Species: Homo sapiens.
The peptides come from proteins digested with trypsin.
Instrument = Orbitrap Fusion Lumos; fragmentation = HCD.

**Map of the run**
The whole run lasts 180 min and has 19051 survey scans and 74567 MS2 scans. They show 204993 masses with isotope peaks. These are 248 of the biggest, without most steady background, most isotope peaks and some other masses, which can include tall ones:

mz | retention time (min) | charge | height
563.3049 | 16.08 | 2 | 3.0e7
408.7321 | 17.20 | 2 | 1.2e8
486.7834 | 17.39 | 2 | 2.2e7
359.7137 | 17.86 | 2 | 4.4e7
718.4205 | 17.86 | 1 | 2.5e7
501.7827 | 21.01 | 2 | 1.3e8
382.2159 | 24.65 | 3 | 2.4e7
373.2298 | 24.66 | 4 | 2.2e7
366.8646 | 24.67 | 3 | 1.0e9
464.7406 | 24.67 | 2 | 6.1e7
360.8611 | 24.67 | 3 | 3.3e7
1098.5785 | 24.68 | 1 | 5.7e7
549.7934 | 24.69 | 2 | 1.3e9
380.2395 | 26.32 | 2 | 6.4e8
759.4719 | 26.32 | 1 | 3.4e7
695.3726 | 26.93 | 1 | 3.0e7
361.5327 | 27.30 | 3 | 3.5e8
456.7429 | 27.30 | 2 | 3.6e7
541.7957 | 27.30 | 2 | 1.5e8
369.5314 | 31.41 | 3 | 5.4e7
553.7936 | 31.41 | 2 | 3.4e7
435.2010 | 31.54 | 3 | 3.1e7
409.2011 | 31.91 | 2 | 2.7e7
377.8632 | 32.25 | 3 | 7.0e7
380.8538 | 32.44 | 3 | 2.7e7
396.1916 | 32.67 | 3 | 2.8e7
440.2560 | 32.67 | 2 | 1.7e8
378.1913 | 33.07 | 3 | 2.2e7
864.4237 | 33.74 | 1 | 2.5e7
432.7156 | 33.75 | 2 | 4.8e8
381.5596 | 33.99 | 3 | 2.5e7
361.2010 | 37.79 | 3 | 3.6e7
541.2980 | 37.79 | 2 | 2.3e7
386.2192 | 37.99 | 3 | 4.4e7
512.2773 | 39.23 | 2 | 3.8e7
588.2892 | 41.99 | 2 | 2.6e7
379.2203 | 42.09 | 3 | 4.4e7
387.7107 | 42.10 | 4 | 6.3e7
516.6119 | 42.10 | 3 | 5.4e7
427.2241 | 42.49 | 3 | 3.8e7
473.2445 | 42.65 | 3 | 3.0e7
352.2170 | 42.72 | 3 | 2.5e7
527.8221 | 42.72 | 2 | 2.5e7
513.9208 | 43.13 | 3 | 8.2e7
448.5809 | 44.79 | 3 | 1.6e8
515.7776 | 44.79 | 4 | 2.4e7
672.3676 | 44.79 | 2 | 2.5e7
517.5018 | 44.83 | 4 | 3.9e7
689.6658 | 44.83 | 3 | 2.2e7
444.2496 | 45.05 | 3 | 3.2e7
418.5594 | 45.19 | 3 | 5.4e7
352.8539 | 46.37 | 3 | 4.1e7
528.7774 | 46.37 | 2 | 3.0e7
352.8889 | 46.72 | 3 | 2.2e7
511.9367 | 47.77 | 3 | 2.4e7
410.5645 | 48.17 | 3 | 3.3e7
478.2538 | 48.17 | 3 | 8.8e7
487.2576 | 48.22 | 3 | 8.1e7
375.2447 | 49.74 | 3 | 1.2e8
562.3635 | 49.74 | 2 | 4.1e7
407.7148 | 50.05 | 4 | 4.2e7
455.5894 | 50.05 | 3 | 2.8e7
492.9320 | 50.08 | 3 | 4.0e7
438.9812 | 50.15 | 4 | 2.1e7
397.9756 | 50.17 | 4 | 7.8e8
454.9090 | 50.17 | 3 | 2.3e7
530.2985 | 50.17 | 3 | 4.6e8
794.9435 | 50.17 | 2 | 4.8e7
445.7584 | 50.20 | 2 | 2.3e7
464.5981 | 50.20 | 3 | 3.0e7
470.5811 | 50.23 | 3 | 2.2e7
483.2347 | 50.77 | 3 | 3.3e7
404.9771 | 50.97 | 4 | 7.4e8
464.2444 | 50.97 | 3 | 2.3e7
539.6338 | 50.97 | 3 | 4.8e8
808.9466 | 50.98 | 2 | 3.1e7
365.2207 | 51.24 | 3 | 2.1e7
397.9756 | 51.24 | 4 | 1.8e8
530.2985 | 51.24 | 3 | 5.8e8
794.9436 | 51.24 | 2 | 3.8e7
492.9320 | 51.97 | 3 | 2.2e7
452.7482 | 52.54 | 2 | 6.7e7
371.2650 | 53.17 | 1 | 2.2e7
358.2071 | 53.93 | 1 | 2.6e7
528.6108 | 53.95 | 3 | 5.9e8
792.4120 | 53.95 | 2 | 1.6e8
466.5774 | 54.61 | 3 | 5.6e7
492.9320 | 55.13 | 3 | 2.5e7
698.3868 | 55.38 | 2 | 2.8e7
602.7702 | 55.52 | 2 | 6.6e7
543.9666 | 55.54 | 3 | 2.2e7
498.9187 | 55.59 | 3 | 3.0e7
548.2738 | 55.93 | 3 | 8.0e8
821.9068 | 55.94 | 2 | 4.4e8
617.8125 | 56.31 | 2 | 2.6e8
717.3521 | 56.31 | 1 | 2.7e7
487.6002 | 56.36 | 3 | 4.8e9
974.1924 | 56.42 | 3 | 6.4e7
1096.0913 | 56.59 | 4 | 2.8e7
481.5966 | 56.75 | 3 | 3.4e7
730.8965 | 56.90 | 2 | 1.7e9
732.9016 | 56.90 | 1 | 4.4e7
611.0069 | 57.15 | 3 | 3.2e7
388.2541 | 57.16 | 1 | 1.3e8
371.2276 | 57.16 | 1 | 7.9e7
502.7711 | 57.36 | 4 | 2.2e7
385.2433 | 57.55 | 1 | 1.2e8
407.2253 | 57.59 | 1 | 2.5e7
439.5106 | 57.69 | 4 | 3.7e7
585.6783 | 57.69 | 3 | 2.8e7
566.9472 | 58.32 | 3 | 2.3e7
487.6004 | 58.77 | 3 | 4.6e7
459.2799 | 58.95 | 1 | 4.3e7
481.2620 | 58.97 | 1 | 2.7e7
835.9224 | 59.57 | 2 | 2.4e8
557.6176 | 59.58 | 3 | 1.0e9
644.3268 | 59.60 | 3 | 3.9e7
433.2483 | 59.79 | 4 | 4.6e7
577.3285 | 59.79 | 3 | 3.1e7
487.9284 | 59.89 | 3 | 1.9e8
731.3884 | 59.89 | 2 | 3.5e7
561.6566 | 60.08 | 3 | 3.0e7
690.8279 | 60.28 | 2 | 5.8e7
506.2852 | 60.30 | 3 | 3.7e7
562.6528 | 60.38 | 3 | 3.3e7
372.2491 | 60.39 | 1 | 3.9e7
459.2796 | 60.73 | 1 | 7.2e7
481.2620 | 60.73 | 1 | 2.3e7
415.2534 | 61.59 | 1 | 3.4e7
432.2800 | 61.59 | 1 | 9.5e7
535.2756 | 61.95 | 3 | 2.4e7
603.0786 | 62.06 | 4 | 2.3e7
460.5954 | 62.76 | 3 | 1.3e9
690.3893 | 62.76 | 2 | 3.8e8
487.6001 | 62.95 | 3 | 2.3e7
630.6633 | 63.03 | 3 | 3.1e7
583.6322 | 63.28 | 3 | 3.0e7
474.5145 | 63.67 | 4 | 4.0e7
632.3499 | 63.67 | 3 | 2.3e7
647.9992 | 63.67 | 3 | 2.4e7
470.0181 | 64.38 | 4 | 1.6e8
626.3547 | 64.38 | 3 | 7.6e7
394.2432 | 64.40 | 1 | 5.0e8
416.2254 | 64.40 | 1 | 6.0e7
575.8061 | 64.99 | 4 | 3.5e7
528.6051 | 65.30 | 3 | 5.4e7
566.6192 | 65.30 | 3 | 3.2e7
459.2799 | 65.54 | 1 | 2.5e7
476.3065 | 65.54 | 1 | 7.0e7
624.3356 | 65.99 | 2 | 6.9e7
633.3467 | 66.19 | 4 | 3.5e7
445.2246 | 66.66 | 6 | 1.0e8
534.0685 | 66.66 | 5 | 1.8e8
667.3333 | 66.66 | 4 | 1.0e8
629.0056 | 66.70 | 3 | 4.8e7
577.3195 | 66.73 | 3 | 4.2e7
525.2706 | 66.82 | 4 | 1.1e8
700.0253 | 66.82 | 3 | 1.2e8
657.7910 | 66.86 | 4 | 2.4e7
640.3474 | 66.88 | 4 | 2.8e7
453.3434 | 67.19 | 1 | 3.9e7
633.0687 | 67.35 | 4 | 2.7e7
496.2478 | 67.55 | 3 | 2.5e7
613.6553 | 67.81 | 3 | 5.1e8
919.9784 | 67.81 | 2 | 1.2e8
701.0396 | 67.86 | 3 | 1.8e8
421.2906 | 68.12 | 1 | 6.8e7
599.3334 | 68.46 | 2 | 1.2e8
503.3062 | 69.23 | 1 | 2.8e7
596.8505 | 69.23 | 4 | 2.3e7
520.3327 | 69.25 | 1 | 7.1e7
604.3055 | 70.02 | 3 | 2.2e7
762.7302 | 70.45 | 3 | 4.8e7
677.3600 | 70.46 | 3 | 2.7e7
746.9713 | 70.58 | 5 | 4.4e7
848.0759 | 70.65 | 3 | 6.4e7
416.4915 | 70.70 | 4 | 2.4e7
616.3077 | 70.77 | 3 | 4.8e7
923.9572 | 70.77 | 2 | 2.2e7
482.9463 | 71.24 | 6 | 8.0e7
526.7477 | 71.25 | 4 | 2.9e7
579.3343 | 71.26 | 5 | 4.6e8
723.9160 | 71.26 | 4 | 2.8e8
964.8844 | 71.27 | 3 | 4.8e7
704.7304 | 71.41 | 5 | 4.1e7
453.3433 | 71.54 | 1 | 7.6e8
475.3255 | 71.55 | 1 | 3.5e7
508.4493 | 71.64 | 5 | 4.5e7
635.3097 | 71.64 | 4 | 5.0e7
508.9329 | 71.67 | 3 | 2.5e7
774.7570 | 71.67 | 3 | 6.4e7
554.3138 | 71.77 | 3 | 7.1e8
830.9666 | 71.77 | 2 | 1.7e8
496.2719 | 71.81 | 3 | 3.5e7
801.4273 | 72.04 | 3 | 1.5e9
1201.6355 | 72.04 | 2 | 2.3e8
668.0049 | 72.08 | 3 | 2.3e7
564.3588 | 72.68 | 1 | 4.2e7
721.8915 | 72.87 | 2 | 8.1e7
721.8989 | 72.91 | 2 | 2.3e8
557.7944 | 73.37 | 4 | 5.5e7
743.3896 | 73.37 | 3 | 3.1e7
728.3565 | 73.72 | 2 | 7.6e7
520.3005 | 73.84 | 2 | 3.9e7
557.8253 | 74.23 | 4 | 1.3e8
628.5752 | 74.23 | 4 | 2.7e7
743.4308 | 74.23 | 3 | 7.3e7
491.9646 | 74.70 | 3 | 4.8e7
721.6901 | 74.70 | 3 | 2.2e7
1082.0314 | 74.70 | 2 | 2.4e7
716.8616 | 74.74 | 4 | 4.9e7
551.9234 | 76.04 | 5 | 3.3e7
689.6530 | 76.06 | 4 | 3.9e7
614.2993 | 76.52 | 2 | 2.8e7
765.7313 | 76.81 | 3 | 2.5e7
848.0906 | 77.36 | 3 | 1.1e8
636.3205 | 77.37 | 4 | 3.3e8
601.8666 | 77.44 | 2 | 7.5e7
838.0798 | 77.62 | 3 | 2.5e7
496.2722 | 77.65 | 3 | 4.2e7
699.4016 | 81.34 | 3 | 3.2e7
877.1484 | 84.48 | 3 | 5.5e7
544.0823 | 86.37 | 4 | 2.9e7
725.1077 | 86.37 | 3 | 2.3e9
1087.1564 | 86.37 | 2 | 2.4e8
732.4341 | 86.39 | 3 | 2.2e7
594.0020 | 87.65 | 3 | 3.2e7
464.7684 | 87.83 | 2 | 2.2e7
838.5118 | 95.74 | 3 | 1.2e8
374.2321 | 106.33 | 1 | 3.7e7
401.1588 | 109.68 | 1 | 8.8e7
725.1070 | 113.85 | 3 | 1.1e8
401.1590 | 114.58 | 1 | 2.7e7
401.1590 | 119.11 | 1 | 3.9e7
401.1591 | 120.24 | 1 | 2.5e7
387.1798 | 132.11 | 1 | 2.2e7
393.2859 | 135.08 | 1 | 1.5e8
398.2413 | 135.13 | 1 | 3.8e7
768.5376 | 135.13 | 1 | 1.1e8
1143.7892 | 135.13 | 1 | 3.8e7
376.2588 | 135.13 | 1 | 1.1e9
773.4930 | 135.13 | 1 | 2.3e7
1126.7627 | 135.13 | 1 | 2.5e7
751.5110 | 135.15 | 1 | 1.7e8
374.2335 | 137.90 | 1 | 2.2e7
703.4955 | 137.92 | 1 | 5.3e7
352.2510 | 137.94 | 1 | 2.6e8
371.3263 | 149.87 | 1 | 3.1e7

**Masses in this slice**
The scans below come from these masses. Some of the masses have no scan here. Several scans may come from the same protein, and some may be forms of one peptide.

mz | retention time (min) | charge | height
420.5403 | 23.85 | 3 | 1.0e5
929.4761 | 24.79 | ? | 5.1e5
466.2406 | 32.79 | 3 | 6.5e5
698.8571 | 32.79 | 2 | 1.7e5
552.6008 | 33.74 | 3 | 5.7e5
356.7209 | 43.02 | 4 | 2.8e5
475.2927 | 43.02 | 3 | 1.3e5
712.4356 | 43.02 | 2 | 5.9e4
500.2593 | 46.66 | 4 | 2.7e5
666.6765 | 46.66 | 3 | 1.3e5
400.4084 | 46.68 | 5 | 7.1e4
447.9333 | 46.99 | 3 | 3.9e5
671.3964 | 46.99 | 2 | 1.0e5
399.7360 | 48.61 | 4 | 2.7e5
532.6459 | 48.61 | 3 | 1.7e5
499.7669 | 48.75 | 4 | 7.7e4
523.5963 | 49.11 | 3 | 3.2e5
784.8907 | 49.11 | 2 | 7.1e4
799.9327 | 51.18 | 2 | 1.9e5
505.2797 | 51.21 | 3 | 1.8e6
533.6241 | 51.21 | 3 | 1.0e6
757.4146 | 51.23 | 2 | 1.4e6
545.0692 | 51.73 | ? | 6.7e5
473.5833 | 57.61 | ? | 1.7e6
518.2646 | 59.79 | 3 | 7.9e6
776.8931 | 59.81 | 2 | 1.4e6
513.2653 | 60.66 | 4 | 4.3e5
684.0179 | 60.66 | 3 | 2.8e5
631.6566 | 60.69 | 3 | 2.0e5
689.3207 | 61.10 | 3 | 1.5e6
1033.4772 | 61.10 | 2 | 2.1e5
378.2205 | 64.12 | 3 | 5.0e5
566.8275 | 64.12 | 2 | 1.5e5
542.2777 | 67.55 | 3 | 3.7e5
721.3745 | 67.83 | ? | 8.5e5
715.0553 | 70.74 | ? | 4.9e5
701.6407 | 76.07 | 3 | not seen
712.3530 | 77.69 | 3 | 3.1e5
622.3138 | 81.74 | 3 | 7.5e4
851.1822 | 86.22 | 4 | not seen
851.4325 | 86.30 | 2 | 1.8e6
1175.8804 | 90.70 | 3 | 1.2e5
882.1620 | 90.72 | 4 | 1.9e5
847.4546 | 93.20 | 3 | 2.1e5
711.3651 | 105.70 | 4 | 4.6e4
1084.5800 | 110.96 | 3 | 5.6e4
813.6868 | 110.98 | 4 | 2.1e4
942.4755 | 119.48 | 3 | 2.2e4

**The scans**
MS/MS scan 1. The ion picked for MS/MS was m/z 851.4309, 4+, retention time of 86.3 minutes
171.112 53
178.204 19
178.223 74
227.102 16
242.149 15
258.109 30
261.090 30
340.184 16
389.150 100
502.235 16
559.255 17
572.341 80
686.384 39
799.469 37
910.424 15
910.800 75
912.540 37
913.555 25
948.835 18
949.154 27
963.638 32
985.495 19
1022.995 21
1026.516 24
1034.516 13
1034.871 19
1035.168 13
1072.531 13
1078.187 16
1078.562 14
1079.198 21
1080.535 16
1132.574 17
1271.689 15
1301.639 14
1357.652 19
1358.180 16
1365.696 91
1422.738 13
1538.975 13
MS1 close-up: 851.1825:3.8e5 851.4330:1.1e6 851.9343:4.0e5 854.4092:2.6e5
Proposed sequence: AVMEQIPEIQKDSLDQFDC[Carbamidomethyl]K[GG]LLNPSLQK picked at isotope +1
Match confidence: leaning
Close rivals: AVMEQIPEIQK[GG]DSLDQFDC[Carbamidomethyl]KLLNPSLQK picked at isotope +1 - doubtful
Too few site-determining ions to place the modification firmly.
Source protein: Exportin-5 (XPO5, Q9HAV4)
Explained peaks (top candidate): 171.112 -> b2 | 340.184 -> int IPE | 389.150 -> int MEQ | 502.235 -> int MEQI | 559.255 -> b5 | 572.341 -> y5 | 686.384 -> y6 | 799.469 -> y7 | 910.800 -> y22^3+ | 1365.696 -> y22^2+

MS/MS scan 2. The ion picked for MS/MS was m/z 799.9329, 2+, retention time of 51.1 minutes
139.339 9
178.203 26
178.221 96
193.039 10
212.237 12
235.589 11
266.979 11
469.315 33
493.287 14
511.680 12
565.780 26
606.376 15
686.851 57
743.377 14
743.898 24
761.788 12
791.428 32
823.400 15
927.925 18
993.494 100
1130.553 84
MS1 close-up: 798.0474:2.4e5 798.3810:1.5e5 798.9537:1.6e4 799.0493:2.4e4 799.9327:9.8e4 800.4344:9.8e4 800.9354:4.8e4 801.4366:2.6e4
Proposed sequence: ILK[GG]HGINC[Carbamidomethyl]FINR
Match confidence: fairly confident
Source protein: T-complex protein 1 subunit beta (CCT2, P78371)
Explained peaks: 469.315 -> b3 | 493.287 -> int LK[GG]H | 565.780 -> y9^2+ | 606.376 -> b4 | 686.851 -> y10^2+ | 791.428 -> precursor-NH3^2+ | 823.400 -> y6 | 993.494 -> y8 | 1130.553 -> y9

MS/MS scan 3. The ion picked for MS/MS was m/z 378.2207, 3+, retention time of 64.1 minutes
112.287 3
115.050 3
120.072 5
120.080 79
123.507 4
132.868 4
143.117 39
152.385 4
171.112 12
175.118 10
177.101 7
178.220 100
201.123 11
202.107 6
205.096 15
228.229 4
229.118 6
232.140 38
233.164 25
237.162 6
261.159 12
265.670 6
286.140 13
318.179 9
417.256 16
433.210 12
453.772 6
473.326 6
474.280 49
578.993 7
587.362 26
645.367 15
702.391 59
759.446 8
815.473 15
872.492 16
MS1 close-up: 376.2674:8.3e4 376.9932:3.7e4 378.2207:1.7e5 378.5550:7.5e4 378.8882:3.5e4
Proposed sequence: IFGLDIK[GG]GR
Match confidence: confident
Source protein: Mitochondrial amidoxime reducing component 2 (MTARC2, Q969Z3)
Explained peaks: 120.080 -> imm F | 143.117 -> int GL-CO | 171.112 -> int GL | 175.118 -> y1 | 177.101 -> int FG-CO | 201.123 -> int LD-CO | 205.096 -> int FG | 229.118 -> int LD | 232.140 -> y2 | 233.164 -> a2 | 261.159 -> b2 | 286.140 -> int GLD | 318.179 -> b3 | 433.210 -> int FGLD | 474.280 -> y3 | 587.362 -> y4 | 702.391 -> y5 | 815.473 -> y6 | 872.492 -> y7

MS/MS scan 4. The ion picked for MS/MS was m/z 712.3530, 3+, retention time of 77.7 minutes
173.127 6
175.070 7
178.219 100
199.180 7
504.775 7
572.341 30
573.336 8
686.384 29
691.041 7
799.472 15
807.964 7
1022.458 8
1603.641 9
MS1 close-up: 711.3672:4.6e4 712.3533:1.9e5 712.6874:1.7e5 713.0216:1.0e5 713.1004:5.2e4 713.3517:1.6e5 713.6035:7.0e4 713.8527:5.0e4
Proposed sequence: DSLDQFDC[Carbamidomethyl]K[GG]LLNPSLQK
Match confidence: tentative
Source protein: Exportin-5 (XPO5, Q9HAV4), if the peptide is right
Explained peaks: 175.070 -> a2 | 572.341 -> y5 | 686.384 -> y6 | 799.472 -> y7

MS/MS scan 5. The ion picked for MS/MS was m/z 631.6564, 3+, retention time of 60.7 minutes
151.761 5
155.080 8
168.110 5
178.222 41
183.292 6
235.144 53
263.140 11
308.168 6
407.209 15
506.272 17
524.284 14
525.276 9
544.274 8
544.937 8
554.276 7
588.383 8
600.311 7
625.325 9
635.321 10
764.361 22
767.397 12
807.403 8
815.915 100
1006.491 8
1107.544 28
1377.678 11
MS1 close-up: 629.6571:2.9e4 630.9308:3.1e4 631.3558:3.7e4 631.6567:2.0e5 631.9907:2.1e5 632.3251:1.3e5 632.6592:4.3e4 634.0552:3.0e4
Proposed sequence: YVPGVGNVTK[GG]EEVTMR
Match confidence: confident
Source protein: E3 ubiquitin-protein ligase UBR1 (UBR1, Q8IWV7)
Explained peaks: 155.080 -> int PG | 235.144 -> a2 | 263.140 -> b2 | 407.209 -> y3 | 506.272 -> y4 | 524.284 -> int PGVGNV | 554.276 -> y8^2+ | 635.321 -> y5 | 764.361 -> y6 | 767.397 -> y13^2+ | 807.403 -> y14-NH3^2+ | 815.915 -> y14^2+ | 1006.491 -> y7 | 1107.544 -> y8 | 1377.678 -> y11

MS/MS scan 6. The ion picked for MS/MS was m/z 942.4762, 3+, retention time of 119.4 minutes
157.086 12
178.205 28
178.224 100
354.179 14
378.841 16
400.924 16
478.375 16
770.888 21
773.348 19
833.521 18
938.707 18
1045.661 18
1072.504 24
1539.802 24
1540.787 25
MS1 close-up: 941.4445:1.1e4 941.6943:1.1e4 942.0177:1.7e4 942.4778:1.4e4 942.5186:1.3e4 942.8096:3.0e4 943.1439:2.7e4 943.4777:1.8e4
Proposed sequence: [Gln->pyro-Glu]-QK[GG]VFLEELMAPVASIWLSQDMHR
Match confidence: tentative
Source protein: Exportin-5 (XPO5, Q9HAV4), if the peptide is right
Explained peaks: 354.179 -> b2 | 773.348 -> y6 | 1072.504 -> y8 | 1539.802 -> y13

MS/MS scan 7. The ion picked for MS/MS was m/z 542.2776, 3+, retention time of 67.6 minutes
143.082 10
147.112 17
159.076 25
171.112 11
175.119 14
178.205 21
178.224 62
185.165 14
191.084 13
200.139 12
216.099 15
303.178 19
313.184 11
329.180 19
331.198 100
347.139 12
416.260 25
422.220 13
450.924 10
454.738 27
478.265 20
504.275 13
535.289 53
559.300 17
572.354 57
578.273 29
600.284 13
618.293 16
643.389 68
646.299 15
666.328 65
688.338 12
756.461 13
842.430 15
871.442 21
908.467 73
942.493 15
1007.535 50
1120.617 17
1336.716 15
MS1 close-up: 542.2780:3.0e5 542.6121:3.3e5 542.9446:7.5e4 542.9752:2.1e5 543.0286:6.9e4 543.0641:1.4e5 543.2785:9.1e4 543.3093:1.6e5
Proposed sequence: ASMTNLVK[GG]MGFPSK
Match confidence: confident
Source protein: Exportin-5 (XPO5, Q9HAV4)
Explained peaks: 147.112 -> y1 | 159.076 -> b2 | 216.099 -> int TN | 313.184 -> y3-H2O | 329.180 -> int TNL | 331.198 -> y3 | 347.139 -> int MTN | 454.738 -> y7^2+ | 478.265 -> y4 | 504.275 -> y8^2+ | 535.289 -> y5 | 578.273 -> int K[GG]MGF | 600.284 -> b6-H2O | 618.293 -> b6 | 666.328 -> y6 | 908.467 -> y7 | 1007.535 -> y8 | 1120.617 -> y9

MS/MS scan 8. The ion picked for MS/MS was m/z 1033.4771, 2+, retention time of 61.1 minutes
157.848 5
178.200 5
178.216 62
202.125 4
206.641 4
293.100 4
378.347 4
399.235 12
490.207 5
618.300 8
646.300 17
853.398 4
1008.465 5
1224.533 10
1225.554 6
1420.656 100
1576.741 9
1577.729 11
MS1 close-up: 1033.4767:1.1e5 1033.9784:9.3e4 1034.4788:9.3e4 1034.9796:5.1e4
Proposed sequence: SC[Carbamidomethyl]K[GG]GVPVSEAEC[Carbamidomethyl]TAMGLR
Match confidence: tentative
Source protein: Mitochondrial amidoxime reducing component 2 (MTARC2, Q969Z3) (or a close relative), if the peptide is right
Explained peaks: 399.235 -> int K[GG]GV | 490.207 -> b3 | 618.300 -> a5 | 646.300 -> b5 | 1008.465 -> y9 | 1224.533 -> y11 | 1420.656 -> y13 | 1576.741 -> y15

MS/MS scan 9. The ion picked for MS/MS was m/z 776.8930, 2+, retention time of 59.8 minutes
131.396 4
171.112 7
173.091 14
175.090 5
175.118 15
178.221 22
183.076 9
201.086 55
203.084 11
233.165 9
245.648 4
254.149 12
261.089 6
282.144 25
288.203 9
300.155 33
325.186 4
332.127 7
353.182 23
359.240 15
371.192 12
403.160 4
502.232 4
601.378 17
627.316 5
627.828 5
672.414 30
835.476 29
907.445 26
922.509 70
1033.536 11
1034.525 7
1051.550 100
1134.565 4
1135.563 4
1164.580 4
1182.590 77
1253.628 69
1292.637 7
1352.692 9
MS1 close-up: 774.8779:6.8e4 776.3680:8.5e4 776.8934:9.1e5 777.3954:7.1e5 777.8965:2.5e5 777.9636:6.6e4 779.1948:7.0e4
Proposed sequence: EAVAMESYAK[GG]ALR
Match confidence: confident
Source protein: T-complex protein 1 subunit beta (CCT2, P78371)
Explained peaks: 171.112 -> int AV | 173.091 -> a2 | 175.090 -> int AM-CO | 175.118 -> y1 | 183.076 -> b2-H2O | 201.086 -> b2 | 203.084 -> int AM | 261.089 -> int ME | 282.144 -> b3-H2O | 288.203 -> y2 | 300.155 -> b3 | 332.127 -> int AME | 353.182 -> b4-H2O | 359.240 -> y3 | 371.192 -> b4 | 502.232 -> b5 | 601.378 -> y4 | 627.316 -> y10^2+ | 672.414 -> y5 | 835.476 -> y6 | 922.509 -> y7 | 1033.536 -> y8-H2O | 1034.525 -> y8-NH3 | 1051.550 -> y8 | 1164.580 -> y9-H2O | 1182.590 -> y9 | 1253.628 -> y10 | 1352.692 -> y11

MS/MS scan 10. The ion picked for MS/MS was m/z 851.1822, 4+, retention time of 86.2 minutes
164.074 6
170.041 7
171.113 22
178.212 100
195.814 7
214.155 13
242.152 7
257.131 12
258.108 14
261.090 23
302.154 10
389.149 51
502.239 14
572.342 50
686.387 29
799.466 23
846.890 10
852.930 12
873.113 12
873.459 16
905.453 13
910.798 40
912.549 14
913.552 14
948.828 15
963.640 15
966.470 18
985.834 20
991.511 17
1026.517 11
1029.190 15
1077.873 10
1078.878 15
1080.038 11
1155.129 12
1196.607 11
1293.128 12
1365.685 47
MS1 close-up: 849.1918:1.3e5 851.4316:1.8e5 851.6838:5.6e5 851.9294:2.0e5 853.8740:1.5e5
Proposed sequence: AVMEQIPEIQKDSLDQFDC[Carbamidomethyl]K[GG]LLNPSLQK
Match confidence: leaning
Close rivals: AVMEQIPEIQK[GG]DSLDQFDC[Carbamidomethyl]KLLNPSLQK - doubtful
Too few site-determining ions to place the modification firmly.
Source protein: Exportin-5 (XPO5, Q9HAV4)
Explained peaks (top candidate): 171.113 -> b2 | 302.154 -> b3 | 389.149 -> int MEQ | 572.342 -> y5 | 686.387 -> y6 | 799.466 -> y7 | 852.930 -> y13^2+ | 910.798 -> y22^3+ | 912.549 -> y8 | 913.552 -> y8 isotope | 1077.873 -> y26^3+ | 1293.128 -> b21-H2O^2+ | 1365.685 -> y22^2+

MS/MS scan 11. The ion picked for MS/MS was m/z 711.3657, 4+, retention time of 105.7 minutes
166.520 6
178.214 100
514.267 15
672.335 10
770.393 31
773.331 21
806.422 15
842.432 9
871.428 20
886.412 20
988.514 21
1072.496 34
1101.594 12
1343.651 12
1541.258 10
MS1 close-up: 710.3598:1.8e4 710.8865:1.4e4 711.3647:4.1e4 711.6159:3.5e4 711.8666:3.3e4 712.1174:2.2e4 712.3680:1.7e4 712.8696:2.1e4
Proposed sequence: QK[GG]VFLEELMAPVASIWLSQDMHR
Match confidence: fairly confident
Source protein: Exportin-5 (XPO5, Q9HAV4)
Explained peaks: 672.335 -> y11^2+ | 770.393 -> y13^2+ | 773.331 -> y6 | 842.432 -> b6-NH3 | 871.428 -> y15^2+ | 886.412 -> y7 | 988.514 -> b7 | 1072.496 -> y8 | 1101.594 -> b8 | 1343.651 -> y11

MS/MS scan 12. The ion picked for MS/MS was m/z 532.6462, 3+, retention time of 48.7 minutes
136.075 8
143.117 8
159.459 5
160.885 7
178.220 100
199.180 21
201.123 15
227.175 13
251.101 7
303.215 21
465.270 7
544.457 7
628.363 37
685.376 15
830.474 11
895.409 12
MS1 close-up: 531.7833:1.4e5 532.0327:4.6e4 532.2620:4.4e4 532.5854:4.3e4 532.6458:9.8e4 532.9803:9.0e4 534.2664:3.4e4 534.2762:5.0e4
Proposed sequence: LLNPSLQK[GG]VADKR
Match confidence: fairly confident
Source protein: Exportin-5 (XPO5, Q9HAV4)
Explained peaks: 199.180 -> a2 | 201.123 -> int SL | 227.175 -> b2 | 303.215 -> y2 | 628.363 -> y10^2+ | 685.376 -> y11^2+ | 830.474 -> y6

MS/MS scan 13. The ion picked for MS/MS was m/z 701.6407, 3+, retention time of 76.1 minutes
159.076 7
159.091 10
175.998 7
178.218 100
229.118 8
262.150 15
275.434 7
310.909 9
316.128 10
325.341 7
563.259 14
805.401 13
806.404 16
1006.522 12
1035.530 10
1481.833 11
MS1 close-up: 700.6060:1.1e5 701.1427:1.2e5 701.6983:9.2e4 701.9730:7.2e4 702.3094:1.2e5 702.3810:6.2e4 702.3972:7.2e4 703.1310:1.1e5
Proposed sequence: WEYC[Carbamidomethyl]NSLDMVK[GG]WDSR
Match confidence: fairly confident
Source protein: TBC1 domain family member 2B (TBC1D2B, Q9UPU7)
Explained peaks: 159.091 -> imm W | 262.150 -> y2 | 316.128 -> b2 | 563.259 -> y4 | 805.401 -> y5

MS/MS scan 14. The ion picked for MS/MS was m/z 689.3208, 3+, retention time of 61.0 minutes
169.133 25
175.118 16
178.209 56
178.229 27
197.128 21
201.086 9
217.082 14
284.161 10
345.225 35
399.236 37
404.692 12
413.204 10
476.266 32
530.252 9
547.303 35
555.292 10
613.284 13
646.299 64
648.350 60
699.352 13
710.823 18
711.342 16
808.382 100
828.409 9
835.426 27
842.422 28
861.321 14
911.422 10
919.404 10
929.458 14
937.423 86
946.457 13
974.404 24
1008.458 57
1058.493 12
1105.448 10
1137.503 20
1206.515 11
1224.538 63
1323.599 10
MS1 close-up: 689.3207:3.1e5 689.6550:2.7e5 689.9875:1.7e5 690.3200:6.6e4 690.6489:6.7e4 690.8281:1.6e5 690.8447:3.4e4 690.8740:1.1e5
Proposed sequence: SC[Carbamidomethyl]K[GG]GVPVSEAEC[Carbamidomethyl]TAMGLR
Match confidence: confident
Source protein: Mitochondrial amidoxime reducing component 2 (MTARC2, Q969Z3) (or a close relative)
Explained peaks: 169.133 -> int VP-CO | 175.118 -> y1 | 197.128 -> int VP | 201.086 -> int EA | 217.082 -> int SE | 284.161 -> int PVS | 345.225 -> y3 | 399.236 -> int K[GG]GV | 404.692 -> y7^2+ | 413.204 -> b7-NH3^2+ | 476.266 -> y4 | 547.303 -> y5 | 613.284 -> int PVSEAE | 646.299 -> b5 | 648.350 -> y6 | 710.823 -> y13^2+ | 808.382 -> y7 | 842.422 -> b7 | 919.404 -> y8-H2O | 929.458 -> b8 | 937.423 -> y8 | 1008.458 -> y9 | 1058.493 -> b9 | 1137.503 -> y10 | 1206.515 -> y11-H2O | 1224.538 -> y11 | 1323.599 -> y12

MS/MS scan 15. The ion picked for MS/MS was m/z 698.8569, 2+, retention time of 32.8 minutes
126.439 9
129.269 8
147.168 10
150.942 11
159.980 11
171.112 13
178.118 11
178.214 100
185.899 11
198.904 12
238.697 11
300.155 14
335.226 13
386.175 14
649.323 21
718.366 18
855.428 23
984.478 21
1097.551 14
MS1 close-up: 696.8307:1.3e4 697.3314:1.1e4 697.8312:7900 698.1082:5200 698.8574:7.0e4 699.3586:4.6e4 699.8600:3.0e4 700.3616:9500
Proposed sequence: VAEIEHAEK[GG]EK
Match confidence: fairly confident
Close rivals: VAEIEHAEKEK[GG] - doubtful
Too few site-determining ions to place the modification firmly.
Source protein: T-complex protein 1 subunit beta (CCT2, P78371)
Explained peaks (top candidate): 171.112 -> b2 | 300.155 -> b3 | 649.323 -> y10^2+ | 718.366 -> y5 | 855.428 -> y6 | 984.478 -> y7 | 1097.551 -> y8

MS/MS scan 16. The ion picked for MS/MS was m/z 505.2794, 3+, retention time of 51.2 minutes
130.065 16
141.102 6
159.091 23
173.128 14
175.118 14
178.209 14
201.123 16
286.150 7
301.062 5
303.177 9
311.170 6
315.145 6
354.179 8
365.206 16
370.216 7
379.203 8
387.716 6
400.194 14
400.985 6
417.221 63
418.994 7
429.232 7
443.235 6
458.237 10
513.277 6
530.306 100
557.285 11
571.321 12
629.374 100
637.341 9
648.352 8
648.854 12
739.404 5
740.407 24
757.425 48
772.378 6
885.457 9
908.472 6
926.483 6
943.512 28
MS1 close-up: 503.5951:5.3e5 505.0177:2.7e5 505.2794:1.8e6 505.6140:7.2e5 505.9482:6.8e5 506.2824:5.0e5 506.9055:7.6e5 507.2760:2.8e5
Proposed sequence: LSQK[GG]WQVINQR
Match confidence: confident
Source protein: Exportin-5 (XPO5, Q9HAV4)
Explained peaks: 159.091 -> imm W | 173.128 -> a2 | 175.118 -> y1 | 201.123 -> b2 | 286.150 -> y2-NH3 | 303.177 -> y2 | 311.170 -> b3-H2O | 315.145 -> int WQ | 379.203 -> b5^2+ | 400.194 -> y3-NH3 | 417.221 -> y3 | 443.235 -> b6^2+ | 458.237 -> int SQK[GG] | 513.277 -> y4-NH3 | 530.306 -> y4 | 557.285 -> int QK[GG]W | 571.321 -> b4 | 629.374 -> y5 | 740.407 -> y6-NH3 | 757.425 -> y6 | 885.457 -> b6 | 926.483 -> y7-NH3 | 943.512 -> y7

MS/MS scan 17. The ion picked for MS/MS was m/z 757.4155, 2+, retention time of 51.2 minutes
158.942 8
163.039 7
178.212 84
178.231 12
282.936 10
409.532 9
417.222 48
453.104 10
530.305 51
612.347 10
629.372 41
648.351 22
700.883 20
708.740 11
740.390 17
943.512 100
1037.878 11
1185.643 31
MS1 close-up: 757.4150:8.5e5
The same neutral mass as scan 16, at another charge and at about the same time. The peaks in common include scan 16's y3, y4, y5 and y7.
Proposed sequence: LSQK[GG]WQVINQR
Match confidence: confident
Source protein: Exportin-5 (XPO5, Q9HAV4)
Explained peaks: 417.222 -> y3 | 530.305 -> y4 | 612.347 -> y5-NH3 | 629.372 -> y5 | 700.883 -> y10^2+ | 943.512 -> y7 | 1185.643 -> y8

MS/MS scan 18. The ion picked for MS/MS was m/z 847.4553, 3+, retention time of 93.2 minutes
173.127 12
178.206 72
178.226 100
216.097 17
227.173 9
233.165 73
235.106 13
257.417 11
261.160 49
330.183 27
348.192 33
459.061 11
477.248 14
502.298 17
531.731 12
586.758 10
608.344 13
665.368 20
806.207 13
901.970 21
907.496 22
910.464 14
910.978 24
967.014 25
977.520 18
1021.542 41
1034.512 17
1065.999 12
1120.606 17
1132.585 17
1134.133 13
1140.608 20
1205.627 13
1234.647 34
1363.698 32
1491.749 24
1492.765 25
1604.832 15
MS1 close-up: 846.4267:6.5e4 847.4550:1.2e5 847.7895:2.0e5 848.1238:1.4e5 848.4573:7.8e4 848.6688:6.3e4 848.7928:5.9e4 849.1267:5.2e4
Proposed sequence: IFSFLLNTLQENVNK[GG]YQQVK
Match confidence: confident
Source protein: Exportin-5 (XPO5, Q9HAV4)
Explained peaks: 216.097 -> int NT | 227.173 -> int LL | 233.165 -> a2 | 235.106 -> int FS | 261.160 -> b2 | 330.183 -> b3-H2O | 348.192 -> b3 | 477.248 -> b4-H2O | 502.298 -> y4 | 608.344 -> b5 | 665.368 -> y5 | 901.970 -> y14-NH3^2+ | 907.496 -> y6 | 910.464 -> y14^2+ | 967.014 -> y15^2+ | 1021.542 -> y7 | 1120.606 -> y8 | 1140.608 -> y18^2+ | 1205.627 -> y19-NH3^2+ | 1234.647 -> y9 | 1363.698 -> y10 | 1491.749 -> y11 | 1604.832 -> y12

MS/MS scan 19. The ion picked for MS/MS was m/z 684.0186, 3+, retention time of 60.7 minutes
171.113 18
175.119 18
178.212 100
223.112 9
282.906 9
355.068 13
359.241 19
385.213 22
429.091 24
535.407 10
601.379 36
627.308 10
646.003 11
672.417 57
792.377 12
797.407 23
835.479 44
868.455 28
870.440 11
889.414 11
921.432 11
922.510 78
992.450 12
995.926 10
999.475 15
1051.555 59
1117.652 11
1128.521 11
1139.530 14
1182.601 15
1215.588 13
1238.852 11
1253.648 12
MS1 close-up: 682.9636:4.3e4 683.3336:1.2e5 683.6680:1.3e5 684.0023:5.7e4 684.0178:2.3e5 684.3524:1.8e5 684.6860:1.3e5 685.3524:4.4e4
Compared with scan 9, the neutral mass is about 497.26 Da heavier. The peaks in common include that scan's y3, y4, y5, y6, y7, y8, y9 and y10. Shifted by that mass: that scan's b3 to 797.407 (b7 here), b4 to 868.455 (b8 here).
Proposed sequence: TPGK[GG]EAVAMESYAK[GG]ALR
Match confidence: fairly confident
Source protein: T-complex protein 1 subunit beta (CCT2, P78371)
Explained peaks: 171.113 -> a2 | 175.119 -> y1 | 359.241 -> y3 | 601.379 -> y4 | 627.308 -> b5 | 672.417 -> y5 | 797.407 -> b7 | 835.479 -> y6 | 868.455 -> b8 | 922.510 -> y7 | 1051.555 -> y8 | 1128.521 -> b10 | 1182.601 -> y9 | 1253.648 -> y10

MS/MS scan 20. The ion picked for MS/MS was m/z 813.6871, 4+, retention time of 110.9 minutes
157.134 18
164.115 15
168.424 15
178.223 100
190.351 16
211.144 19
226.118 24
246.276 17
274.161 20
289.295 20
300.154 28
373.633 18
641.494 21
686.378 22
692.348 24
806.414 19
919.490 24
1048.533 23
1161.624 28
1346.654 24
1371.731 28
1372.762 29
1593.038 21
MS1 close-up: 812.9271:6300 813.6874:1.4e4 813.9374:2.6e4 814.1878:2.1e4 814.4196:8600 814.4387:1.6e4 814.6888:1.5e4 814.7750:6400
Proposed sequence: ALDMLDAEK[GG]SAILGLPQPLLELNDSPVFK
Match confidence: fairly confident
Source protein: Exportin-5 (XPO5, Q9HAV4)
Explained peaks: 157.134 -> a2 | 300.154 -> b3 | 686.378 -> y12^2+ | 692.348 -> y6 | 806.414 -> y7 | 919.490 -> y8 | 1048.533 -> y9 | 1161.624 -> y10 | 1371.731 -> y12

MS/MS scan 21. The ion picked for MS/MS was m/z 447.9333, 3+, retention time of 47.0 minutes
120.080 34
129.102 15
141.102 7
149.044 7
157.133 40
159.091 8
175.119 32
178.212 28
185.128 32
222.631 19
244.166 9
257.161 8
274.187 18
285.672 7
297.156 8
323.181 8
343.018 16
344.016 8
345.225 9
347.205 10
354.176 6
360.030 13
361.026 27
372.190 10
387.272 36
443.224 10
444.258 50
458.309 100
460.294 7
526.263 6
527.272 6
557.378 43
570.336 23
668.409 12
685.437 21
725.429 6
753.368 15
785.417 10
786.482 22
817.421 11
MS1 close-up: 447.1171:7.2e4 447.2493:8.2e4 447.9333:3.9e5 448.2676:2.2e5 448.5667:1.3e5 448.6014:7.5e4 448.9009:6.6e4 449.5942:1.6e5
Proposed sequence: LAEK[GG]TQVAIVR
Match confidence: confident
Source protein: Exportin-5 (XPO5, Q9HAV4)
Explained peaks: 157.133 -> a2 | 175.119 -> y1 | 185.128 -> b2 | 257.161 -> y2-NH3 | 274.187 -> y2 | 354.176 -> int EK[GG]-H2O | 372.190 -> int EK[GG] | 387.272 -> y3 | 443.224 -> int AEK[GG] | 458.309 -> y4 | 557.378 -> y5 | 570.336 -> y9-H2O^2+ | 668.409 -> y6-NH3 | 685.437 -> y6 | 785.417 -> b6 | 786.482 -> y7

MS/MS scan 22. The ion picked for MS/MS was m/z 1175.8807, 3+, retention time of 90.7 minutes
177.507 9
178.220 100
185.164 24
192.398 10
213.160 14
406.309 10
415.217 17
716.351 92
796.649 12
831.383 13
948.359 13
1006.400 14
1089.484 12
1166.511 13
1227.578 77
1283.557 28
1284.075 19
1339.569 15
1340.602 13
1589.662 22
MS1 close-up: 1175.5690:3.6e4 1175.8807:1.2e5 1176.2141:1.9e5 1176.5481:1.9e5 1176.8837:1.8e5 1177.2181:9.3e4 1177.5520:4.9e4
Proposed sequence: VLSDVDAFIAYVGTDQK[GG]SC[Carbamidomethyl]DPGLEDPC[Carbamidomethyl]GLNR
Match confidence: fairly confident
Source protein: Exportin-5 (XPO5, Q9HAV4)
Explained peaks: 185.164 -> a2 | 213.160 -> b2 | 415.217 -> b4 | 716.351 -> y6 | 831.383 -> y7 | 1166.511 -> y20^2+ | 1227.578 -> y11 | 1283.557 -> y22^2+ | 1589.662 -> y14

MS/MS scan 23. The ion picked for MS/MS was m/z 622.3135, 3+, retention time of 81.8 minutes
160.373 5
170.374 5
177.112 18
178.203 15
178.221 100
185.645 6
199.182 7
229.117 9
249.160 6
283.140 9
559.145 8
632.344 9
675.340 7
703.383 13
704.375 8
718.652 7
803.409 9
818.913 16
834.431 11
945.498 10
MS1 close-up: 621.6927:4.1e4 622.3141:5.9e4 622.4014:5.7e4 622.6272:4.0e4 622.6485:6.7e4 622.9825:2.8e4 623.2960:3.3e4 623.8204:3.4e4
Proposed sequence: LDPK[GG]TSFQMAGEWLK
Match confidence: fairly confident
Source protein: Exportin-5 (XPO5, Q9HAV4)
Explained peaks: 229.117 -> b2 | 632.344 -> y5 | 703.383 -> y6 | 803.409 -> int PK[GG]TSFQ | 818.913 -> y13^2+ | 834.431 -> y7

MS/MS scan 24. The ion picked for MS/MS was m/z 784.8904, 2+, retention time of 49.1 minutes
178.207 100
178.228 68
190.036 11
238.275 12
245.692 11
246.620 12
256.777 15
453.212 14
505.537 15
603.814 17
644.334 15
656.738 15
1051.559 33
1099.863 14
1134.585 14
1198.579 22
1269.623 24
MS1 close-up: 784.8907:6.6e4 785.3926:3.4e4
Compared with scan 9, this peptide measures about 15.99 Da heavier. The peaks in common include scan 9's y8. Moved by the same mass: scan 9's y9 to 1198.579, y10 to 1269.623.
Proposed sequence: EAVAM[Oxidation]ESYAK[GG]ALR
Match confidence: fairly confident
Source protein: T-complex protein 1 subunit beta (CCT2, P78371)
Explained peaks: 1051.559 -> y8 | 1134.585 -> y9-CH4SO | 1198.579 -> y9 | 1269.623 -> y10

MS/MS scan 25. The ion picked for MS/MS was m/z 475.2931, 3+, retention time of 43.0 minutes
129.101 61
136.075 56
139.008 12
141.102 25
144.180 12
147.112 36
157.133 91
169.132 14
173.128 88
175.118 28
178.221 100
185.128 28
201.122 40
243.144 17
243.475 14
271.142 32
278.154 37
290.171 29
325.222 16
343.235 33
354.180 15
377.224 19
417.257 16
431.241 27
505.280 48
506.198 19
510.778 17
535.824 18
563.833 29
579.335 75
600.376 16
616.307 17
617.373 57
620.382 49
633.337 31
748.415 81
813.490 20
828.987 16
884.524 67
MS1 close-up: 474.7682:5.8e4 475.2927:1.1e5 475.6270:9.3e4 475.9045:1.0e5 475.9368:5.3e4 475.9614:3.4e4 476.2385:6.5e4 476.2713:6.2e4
Proposed sequence: ALLK[GG]ANVEKPVK
Match confidence: confident
Source protein: Golgi reassembly-stacking protein 1 (GORASP1, Q9BQQ3)
Explained peaks: 129.101 -> y1-H2O | 147.112 -> y1 | 157.133 -> a2 | 185.128 -> b2 | 325.222 -> y3-H2O | 343.235 -> y3 | 563.833 -> y9^2+ | 600.376 -> y5 | 620.382 -> y10^2+ | 813.490 -> y7 | 884.524 -> y8

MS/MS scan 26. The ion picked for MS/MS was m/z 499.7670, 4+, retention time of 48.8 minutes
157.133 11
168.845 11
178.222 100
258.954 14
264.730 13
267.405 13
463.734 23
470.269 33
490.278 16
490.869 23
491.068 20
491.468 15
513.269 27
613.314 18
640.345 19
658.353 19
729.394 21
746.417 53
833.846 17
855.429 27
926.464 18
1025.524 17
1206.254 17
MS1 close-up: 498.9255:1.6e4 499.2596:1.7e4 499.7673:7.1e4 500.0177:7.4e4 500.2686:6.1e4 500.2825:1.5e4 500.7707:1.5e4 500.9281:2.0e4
Proposed sequence: VRVDSTAK[GG]VAEIEHAEK
Match confidence: fairly confident
Source protein: T-complex protein 1 subunit beta (CCT2, P78371)
Explained peaks: 463.734 -> y8^2+ | 470.269 -> b4 | 513.269 -> y9^2+ | 640.345 -> b6-H2O | 658.353 -> b6 | 729.394 -> b7 | 855.429 -> y7 | 926.464 -> y8 | 1025.524 -> y9

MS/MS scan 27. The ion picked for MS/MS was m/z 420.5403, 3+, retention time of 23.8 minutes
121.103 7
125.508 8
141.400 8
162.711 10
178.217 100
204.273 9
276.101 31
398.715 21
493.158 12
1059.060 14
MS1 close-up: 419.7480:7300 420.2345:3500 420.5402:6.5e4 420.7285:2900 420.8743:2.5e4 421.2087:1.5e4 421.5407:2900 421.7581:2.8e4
Proposed sequence: K[GG]RVPDHHPC[Carbamidomethyl]
Match confidence: tentative
Source protein: T-complex protein 1 subunit beta (CCT2, P78371), if the peptide is right
Explained peaks: 276.101 -> y2

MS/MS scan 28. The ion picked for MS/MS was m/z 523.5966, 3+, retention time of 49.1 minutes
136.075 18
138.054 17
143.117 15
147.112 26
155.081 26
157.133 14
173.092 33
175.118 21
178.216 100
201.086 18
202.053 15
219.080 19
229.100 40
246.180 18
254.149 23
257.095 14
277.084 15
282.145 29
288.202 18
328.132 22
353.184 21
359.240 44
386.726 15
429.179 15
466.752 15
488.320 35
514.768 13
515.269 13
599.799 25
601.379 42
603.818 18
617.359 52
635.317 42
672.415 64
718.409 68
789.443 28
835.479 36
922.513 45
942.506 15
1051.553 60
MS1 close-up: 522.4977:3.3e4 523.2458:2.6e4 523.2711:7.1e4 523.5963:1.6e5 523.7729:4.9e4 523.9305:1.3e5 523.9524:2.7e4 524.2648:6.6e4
Relative to scan 9, the neutral mass is about 16.00 Da heavier. The peaks in common include scan 9's y1, y2, y3, y4, y5, y6, y7 and y8. Moved by the same mass, divided by the ion's charge: scan 9's y10^2+ to 635.317.
Proposed sequence: EAVAM[Oxidation]ESYAK[GG]ALR
Match confidence: confident
Source protein: T-complex protein 1 subunit beta (CCT2, P78371)
Explained peaks: 136.075 -> imm Y | 173.092 -> a2 | 175.118 -> y1 | 201.086 -> b2 | 219.080 -> int AM[Oxidation] | 277.084 -> int M[Oxidation]E | 282.145 -> b3-H2O | 288.202 -> y2 | 353.184 -> b4-H2O | 359.240 -> y3 | 599.799 -> y9^2+ | 601.379 -> y4 | 635.317 -> y10^2+ | 672.415 -> y5 | 835.479 -> y6 | 922.513 -> y7 | 1051.553 -> y8

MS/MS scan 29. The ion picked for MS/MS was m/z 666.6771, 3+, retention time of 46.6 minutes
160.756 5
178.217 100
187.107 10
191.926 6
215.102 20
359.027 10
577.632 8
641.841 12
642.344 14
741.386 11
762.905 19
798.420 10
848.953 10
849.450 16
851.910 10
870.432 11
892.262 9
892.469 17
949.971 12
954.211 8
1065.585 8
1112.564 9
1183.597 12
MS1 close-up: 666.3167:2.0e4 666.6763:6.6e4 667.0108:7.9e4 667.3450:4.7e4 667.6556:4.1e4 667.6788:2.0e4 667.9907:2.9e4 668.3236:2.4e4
Proposed sequence: VDSTAK[GG]VAEIEHAEKEK
Match confidence: confident
Source protein: T-complex protein 1 subunit beta (CCT2, P78371)
Explained peaks: 187.107 -> a2 | 215.102 -> b2 | 641.841 -> y11^2+ | 642.344 -> y11^2+ isotope | 741.386 -> y6 | 762.905 -> y12^2+ | 798.420 -> y13^2+ | 848.953 -> y14^2+ | 849.450 -> y14^2+ isotope | 870.432 -> y7 | 892.469 -> y15^2+ | 949.971 -> y16^2+ | 1112.564 -> y9 | 1183.597 -> y10

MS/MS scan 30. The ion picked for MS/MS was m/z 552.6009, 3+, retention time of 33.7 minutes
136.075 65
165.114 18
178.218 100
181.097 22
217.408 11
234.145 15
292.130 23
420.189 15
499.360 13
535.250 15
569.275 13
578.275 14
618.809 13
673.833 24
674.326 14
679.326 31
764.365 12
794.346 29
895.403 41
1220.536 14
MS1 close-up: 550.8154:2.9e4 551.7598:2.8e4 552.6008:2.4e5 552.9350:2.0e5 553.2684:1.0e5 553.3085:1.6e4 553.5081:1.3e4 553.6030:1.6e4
Proposed sequence: YQQVK[GG]TDTSQESK
Match confidence: confident
Source protein: Exportin-5 (XPO5, Q9HAV4)
Explained peaks: 136.075 -> imm Y | 234.145 -> y2 | 292.130 -> b2 | 420.189 -> b3 | 569.275 -> y9^2+ | 578.275 -> y5 | 618.809 -> y10^2+ | 673.833 -> y11-H2O^2+ | 674.326 -> y11-NH3^2+ | 679.326 -> y6 | 895.403 -> y8

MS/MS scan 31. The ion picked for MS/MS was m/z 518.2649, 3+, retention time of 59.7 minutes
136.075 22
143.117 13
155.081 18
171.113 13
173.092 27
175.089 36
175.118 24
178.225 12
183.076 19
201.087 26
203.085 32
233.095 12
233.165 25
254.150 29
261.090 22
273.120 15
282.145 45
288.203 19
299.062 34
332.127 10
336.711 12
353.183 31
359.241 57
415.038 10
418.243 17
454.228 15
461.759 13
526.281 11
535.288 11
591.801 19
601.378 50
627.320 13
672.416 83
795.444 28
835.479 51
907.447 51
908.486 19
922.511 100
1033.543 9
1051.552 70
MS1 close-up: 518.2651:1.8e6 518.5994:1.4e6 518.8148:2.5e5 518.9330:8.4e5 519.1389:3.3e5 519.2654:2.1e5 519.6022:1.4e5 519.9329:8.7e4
Same neutral mass as scan 9, in a different charge state and at about the same time. Shared peaks include that scan's y2, y3, y4, y5, y6, y7, y8 and y10^2+.
Proposed sequence: EAVAMESYAK[GG]ALR
Match confidence: confident
Source protein: T-complex protein 1 subunit beta (CCT2, P78371)
Explained peaks: 136.075 -> imm Y | 143.117 -> int AV-CO | 171.113 -> int AV | 173.092 -> a2 | 175.089 -> int AM-CO | 175.118 -> y1 | 183.076 -> b2-H2O | 201.087 -> b2 | 203.085 -> int AM | 233.095 -> int ME-CO | 261.090 -> int ME | 282.145 -> b3-H2O | 288.203 -> y2 | 332.127 -> int AME | 336.711 -> y5^2+ | 353.183 -> b4-H2O | 359.241 -> y3 | 418.243 -> y6^2+ | 461.759 -> y7^2+ | 526.281 -> y8^2+ | 591.801 -> y9^2+ | 601.378 -> y4 | 627.320 -> y10^2+ | 672.416 -> y5 | 835.479 -> y6 | 922.511 -> y7 | 1033.543 -> y8-H2O | 1051.552 -> y8

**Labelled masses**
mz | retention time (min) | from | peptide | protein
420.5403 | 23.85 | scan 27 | K[GG]RVPDHHPC[Carbamidomethyl] (uncertain) | CCT2, if the peptide is right
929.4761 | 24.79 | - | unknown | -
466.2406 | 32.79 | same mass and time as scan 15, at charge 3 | VAEIEHAEK[GG]EK (site uncertain) | CCT2
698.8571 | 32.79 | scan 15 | VAEIEHAEK[GG]EK (site uncertain) | CCT2
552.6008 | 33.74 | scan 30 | YQQVK[GG]TDTSQESK | XPO5
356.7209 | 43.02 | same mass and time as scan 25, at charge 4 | ALLK[GG]ANVEKPVK | GORASP1
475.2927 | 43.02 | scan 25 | ALLK[GG]ANVEKPVK | GORASP1
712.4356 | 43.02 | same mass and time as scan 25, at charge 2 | ALLK[GG]ANVEKPVK | GORASP1
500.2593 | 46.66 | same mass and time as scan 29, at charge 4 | VDSTAK[GG]VAEIEHAEKEK | CCT2
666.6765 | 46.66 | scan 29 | VDSTAK[GG]VAEIEHAEKEK | CCT2
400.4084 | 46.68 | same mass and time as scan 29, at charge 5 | VDSTAK[GG]VAEIEHAEKEK | CCT2
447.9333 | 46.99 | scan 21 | LAEK[GG]TQVAIVR | XPO5
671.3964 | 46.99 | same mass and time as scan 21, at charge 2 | LAEK[GG]TQVAIVR | XPO5
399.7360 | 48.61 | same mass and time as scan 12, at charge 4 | LLNPSLQK[GG]VADKR | XPO5
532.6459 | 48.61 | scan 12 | LLNPSLQK[GG]VADKR | XPO5
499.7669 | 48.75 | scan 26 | VRVDSTAK[GG]VAEIEHAEK | CCT2
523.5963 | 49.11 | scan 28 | EAVAM[Oxidation]ESYAK[GG]ALR | CCT2
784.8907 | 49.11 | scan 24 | EAVAM[Oxidation]ESYAK[GG]ALR | CCT2
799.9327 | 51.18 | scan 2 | ILK[GG]HGINC[Carbamidomethyl]FINR | CCT2
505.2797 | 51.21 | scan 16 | LSQK[GG]WQVINQR | XPO5
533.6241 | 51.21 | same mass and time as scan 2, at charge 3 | ILK[GG]HGINC[Carbamidomethyl]FINR | CCT2
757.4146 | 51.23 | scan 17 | LSQK[GG]WQVINQR | XPO5
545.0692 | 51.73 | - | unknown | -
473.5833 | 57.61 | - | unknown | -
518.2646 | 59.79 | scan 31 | EAVAMESYAK[GG]ALR | CCT2
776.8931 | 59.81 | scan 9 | EAVAMESYAK[GG]ALR | CCT2
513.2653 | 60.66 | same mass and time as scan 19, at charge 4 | TPGK[GG]EAVAMESYAK[GG]ALR | CCT2
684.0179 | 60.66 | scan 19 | TPGK[GG]EAVAMESYAK[GG]ALR | CCT2
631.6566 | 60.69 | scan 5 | YVPGVGNVTK[GG]EEVTMR | UBR1
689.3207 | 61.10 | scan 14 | SC[Carbamidomethyl]K[GG]GVPVSEAEC[Carbamidomethyl]TAMGLR | MTARC2 (or a close relative)
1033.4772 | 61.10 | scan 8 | SC[Carbamidomethyl]K[GG]GVPVSEAEC[Carbamidomethyl]TAMGLR (uncertain) | MTARC2 (or a close relative), if the peptide is right
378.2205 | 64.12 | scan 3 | IFGLDIK[GG]GR | MTARC2
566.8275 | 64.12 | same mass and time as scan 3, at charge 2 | IFGLDIK[GG]GR | MTARC2
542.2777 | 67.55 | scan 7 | ASMTNLVK[GG]MGFPSK | XPO5
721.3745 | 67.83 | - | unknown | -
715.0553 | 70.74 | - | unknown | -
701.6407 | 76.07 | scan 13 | WEYC[Carbamidomethyl]NSLDMVK[GG]WDSR | TBC1D2B
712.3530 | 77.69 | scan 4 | DSLDQFDC[Carbamidomethyl]K[GG]LLNPSLQK (uncertain) | XPO5, if the peptide is right
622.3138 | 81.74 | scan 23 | LDPK[GG]TSFQMAGEWLK | XPO5
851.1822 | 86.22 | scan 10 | AVMEQIPEIQKDSLDQFDC[Carbamidomethyl]K[GG]LLNPSLQK (site uncertain) | XPO5
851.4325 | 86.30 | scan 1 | AVMEQIPEIQKDSLDQFDC[Carbamidomethyl]K[GG]LLNPSLQK picked at isotope +1 (site uncertain) | XPO5
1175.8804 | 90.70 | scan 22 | VLSDVDAFIAYVGTDQK[GG]SC[Carbamidomethyl]DPGLEDPC[Carbamidomethyl]GLNR | XPO5
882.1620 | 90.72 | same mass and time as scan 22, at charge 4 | VLSDVDAFIAYVGTDQK[GG]SC[Carbamidomethyl]DPGLEDPC[Carbamidomethyl]GLNR | XPO5
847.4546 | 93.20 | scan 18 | IFSFLLNTLQENVNK[GG]YQQVK | XPO5
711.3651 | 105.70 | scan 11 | QK[GG]VFLEELMAPVASIWLSQDMHR | XPO5
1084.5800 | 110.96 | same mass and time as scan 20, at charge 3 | ALDMLDAEK[GG]SAILGLPQPLLELNDSPVFK | XPO5
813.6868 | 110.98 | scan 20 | ALDMLDAEK[GG]SAILGLPQPLLELNDSPVFK | XPO5
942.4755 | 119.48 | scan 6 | [Gln->pyro-Glu]-QK[GG]VFLEELMAPVASIWLSQDMHR (uncertain) | XPO5, if the peptide is right

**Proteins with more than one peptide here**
- Scans 1, 7, 10, 11, 12, 16, 17, 18, 20, 21, 22, 23 and 30: 11 peptides of Exportin-5 (XPO5, Q9HAV4). These scans cover residues 54-64, 189-216, 400-413, 453-467, 665-718, 802-830, 927-937 and 1113-1145 of its 1204 residues. Scans 4 and 6 may belong here too.
- Scans 2, 9, 15, 19, 24, 26, 28, 29 and 31: 6 peptides of T-complex protein 1 subunit beta (CCT2, P78371). These scans cover residues 256-274, 282-293 and 428-444 of its 535 residues. Scan 27 may belong here too.
- Scans 3 and 14: 2 peptides of Mitochondrial amidoxime reducing component 2 (MTARC2, Q969Z3). These scans cover residues 67-84 and 150-158 of its 335 residues. 1 of the peptides could also come from a close relative. Scan 8 may belong here too.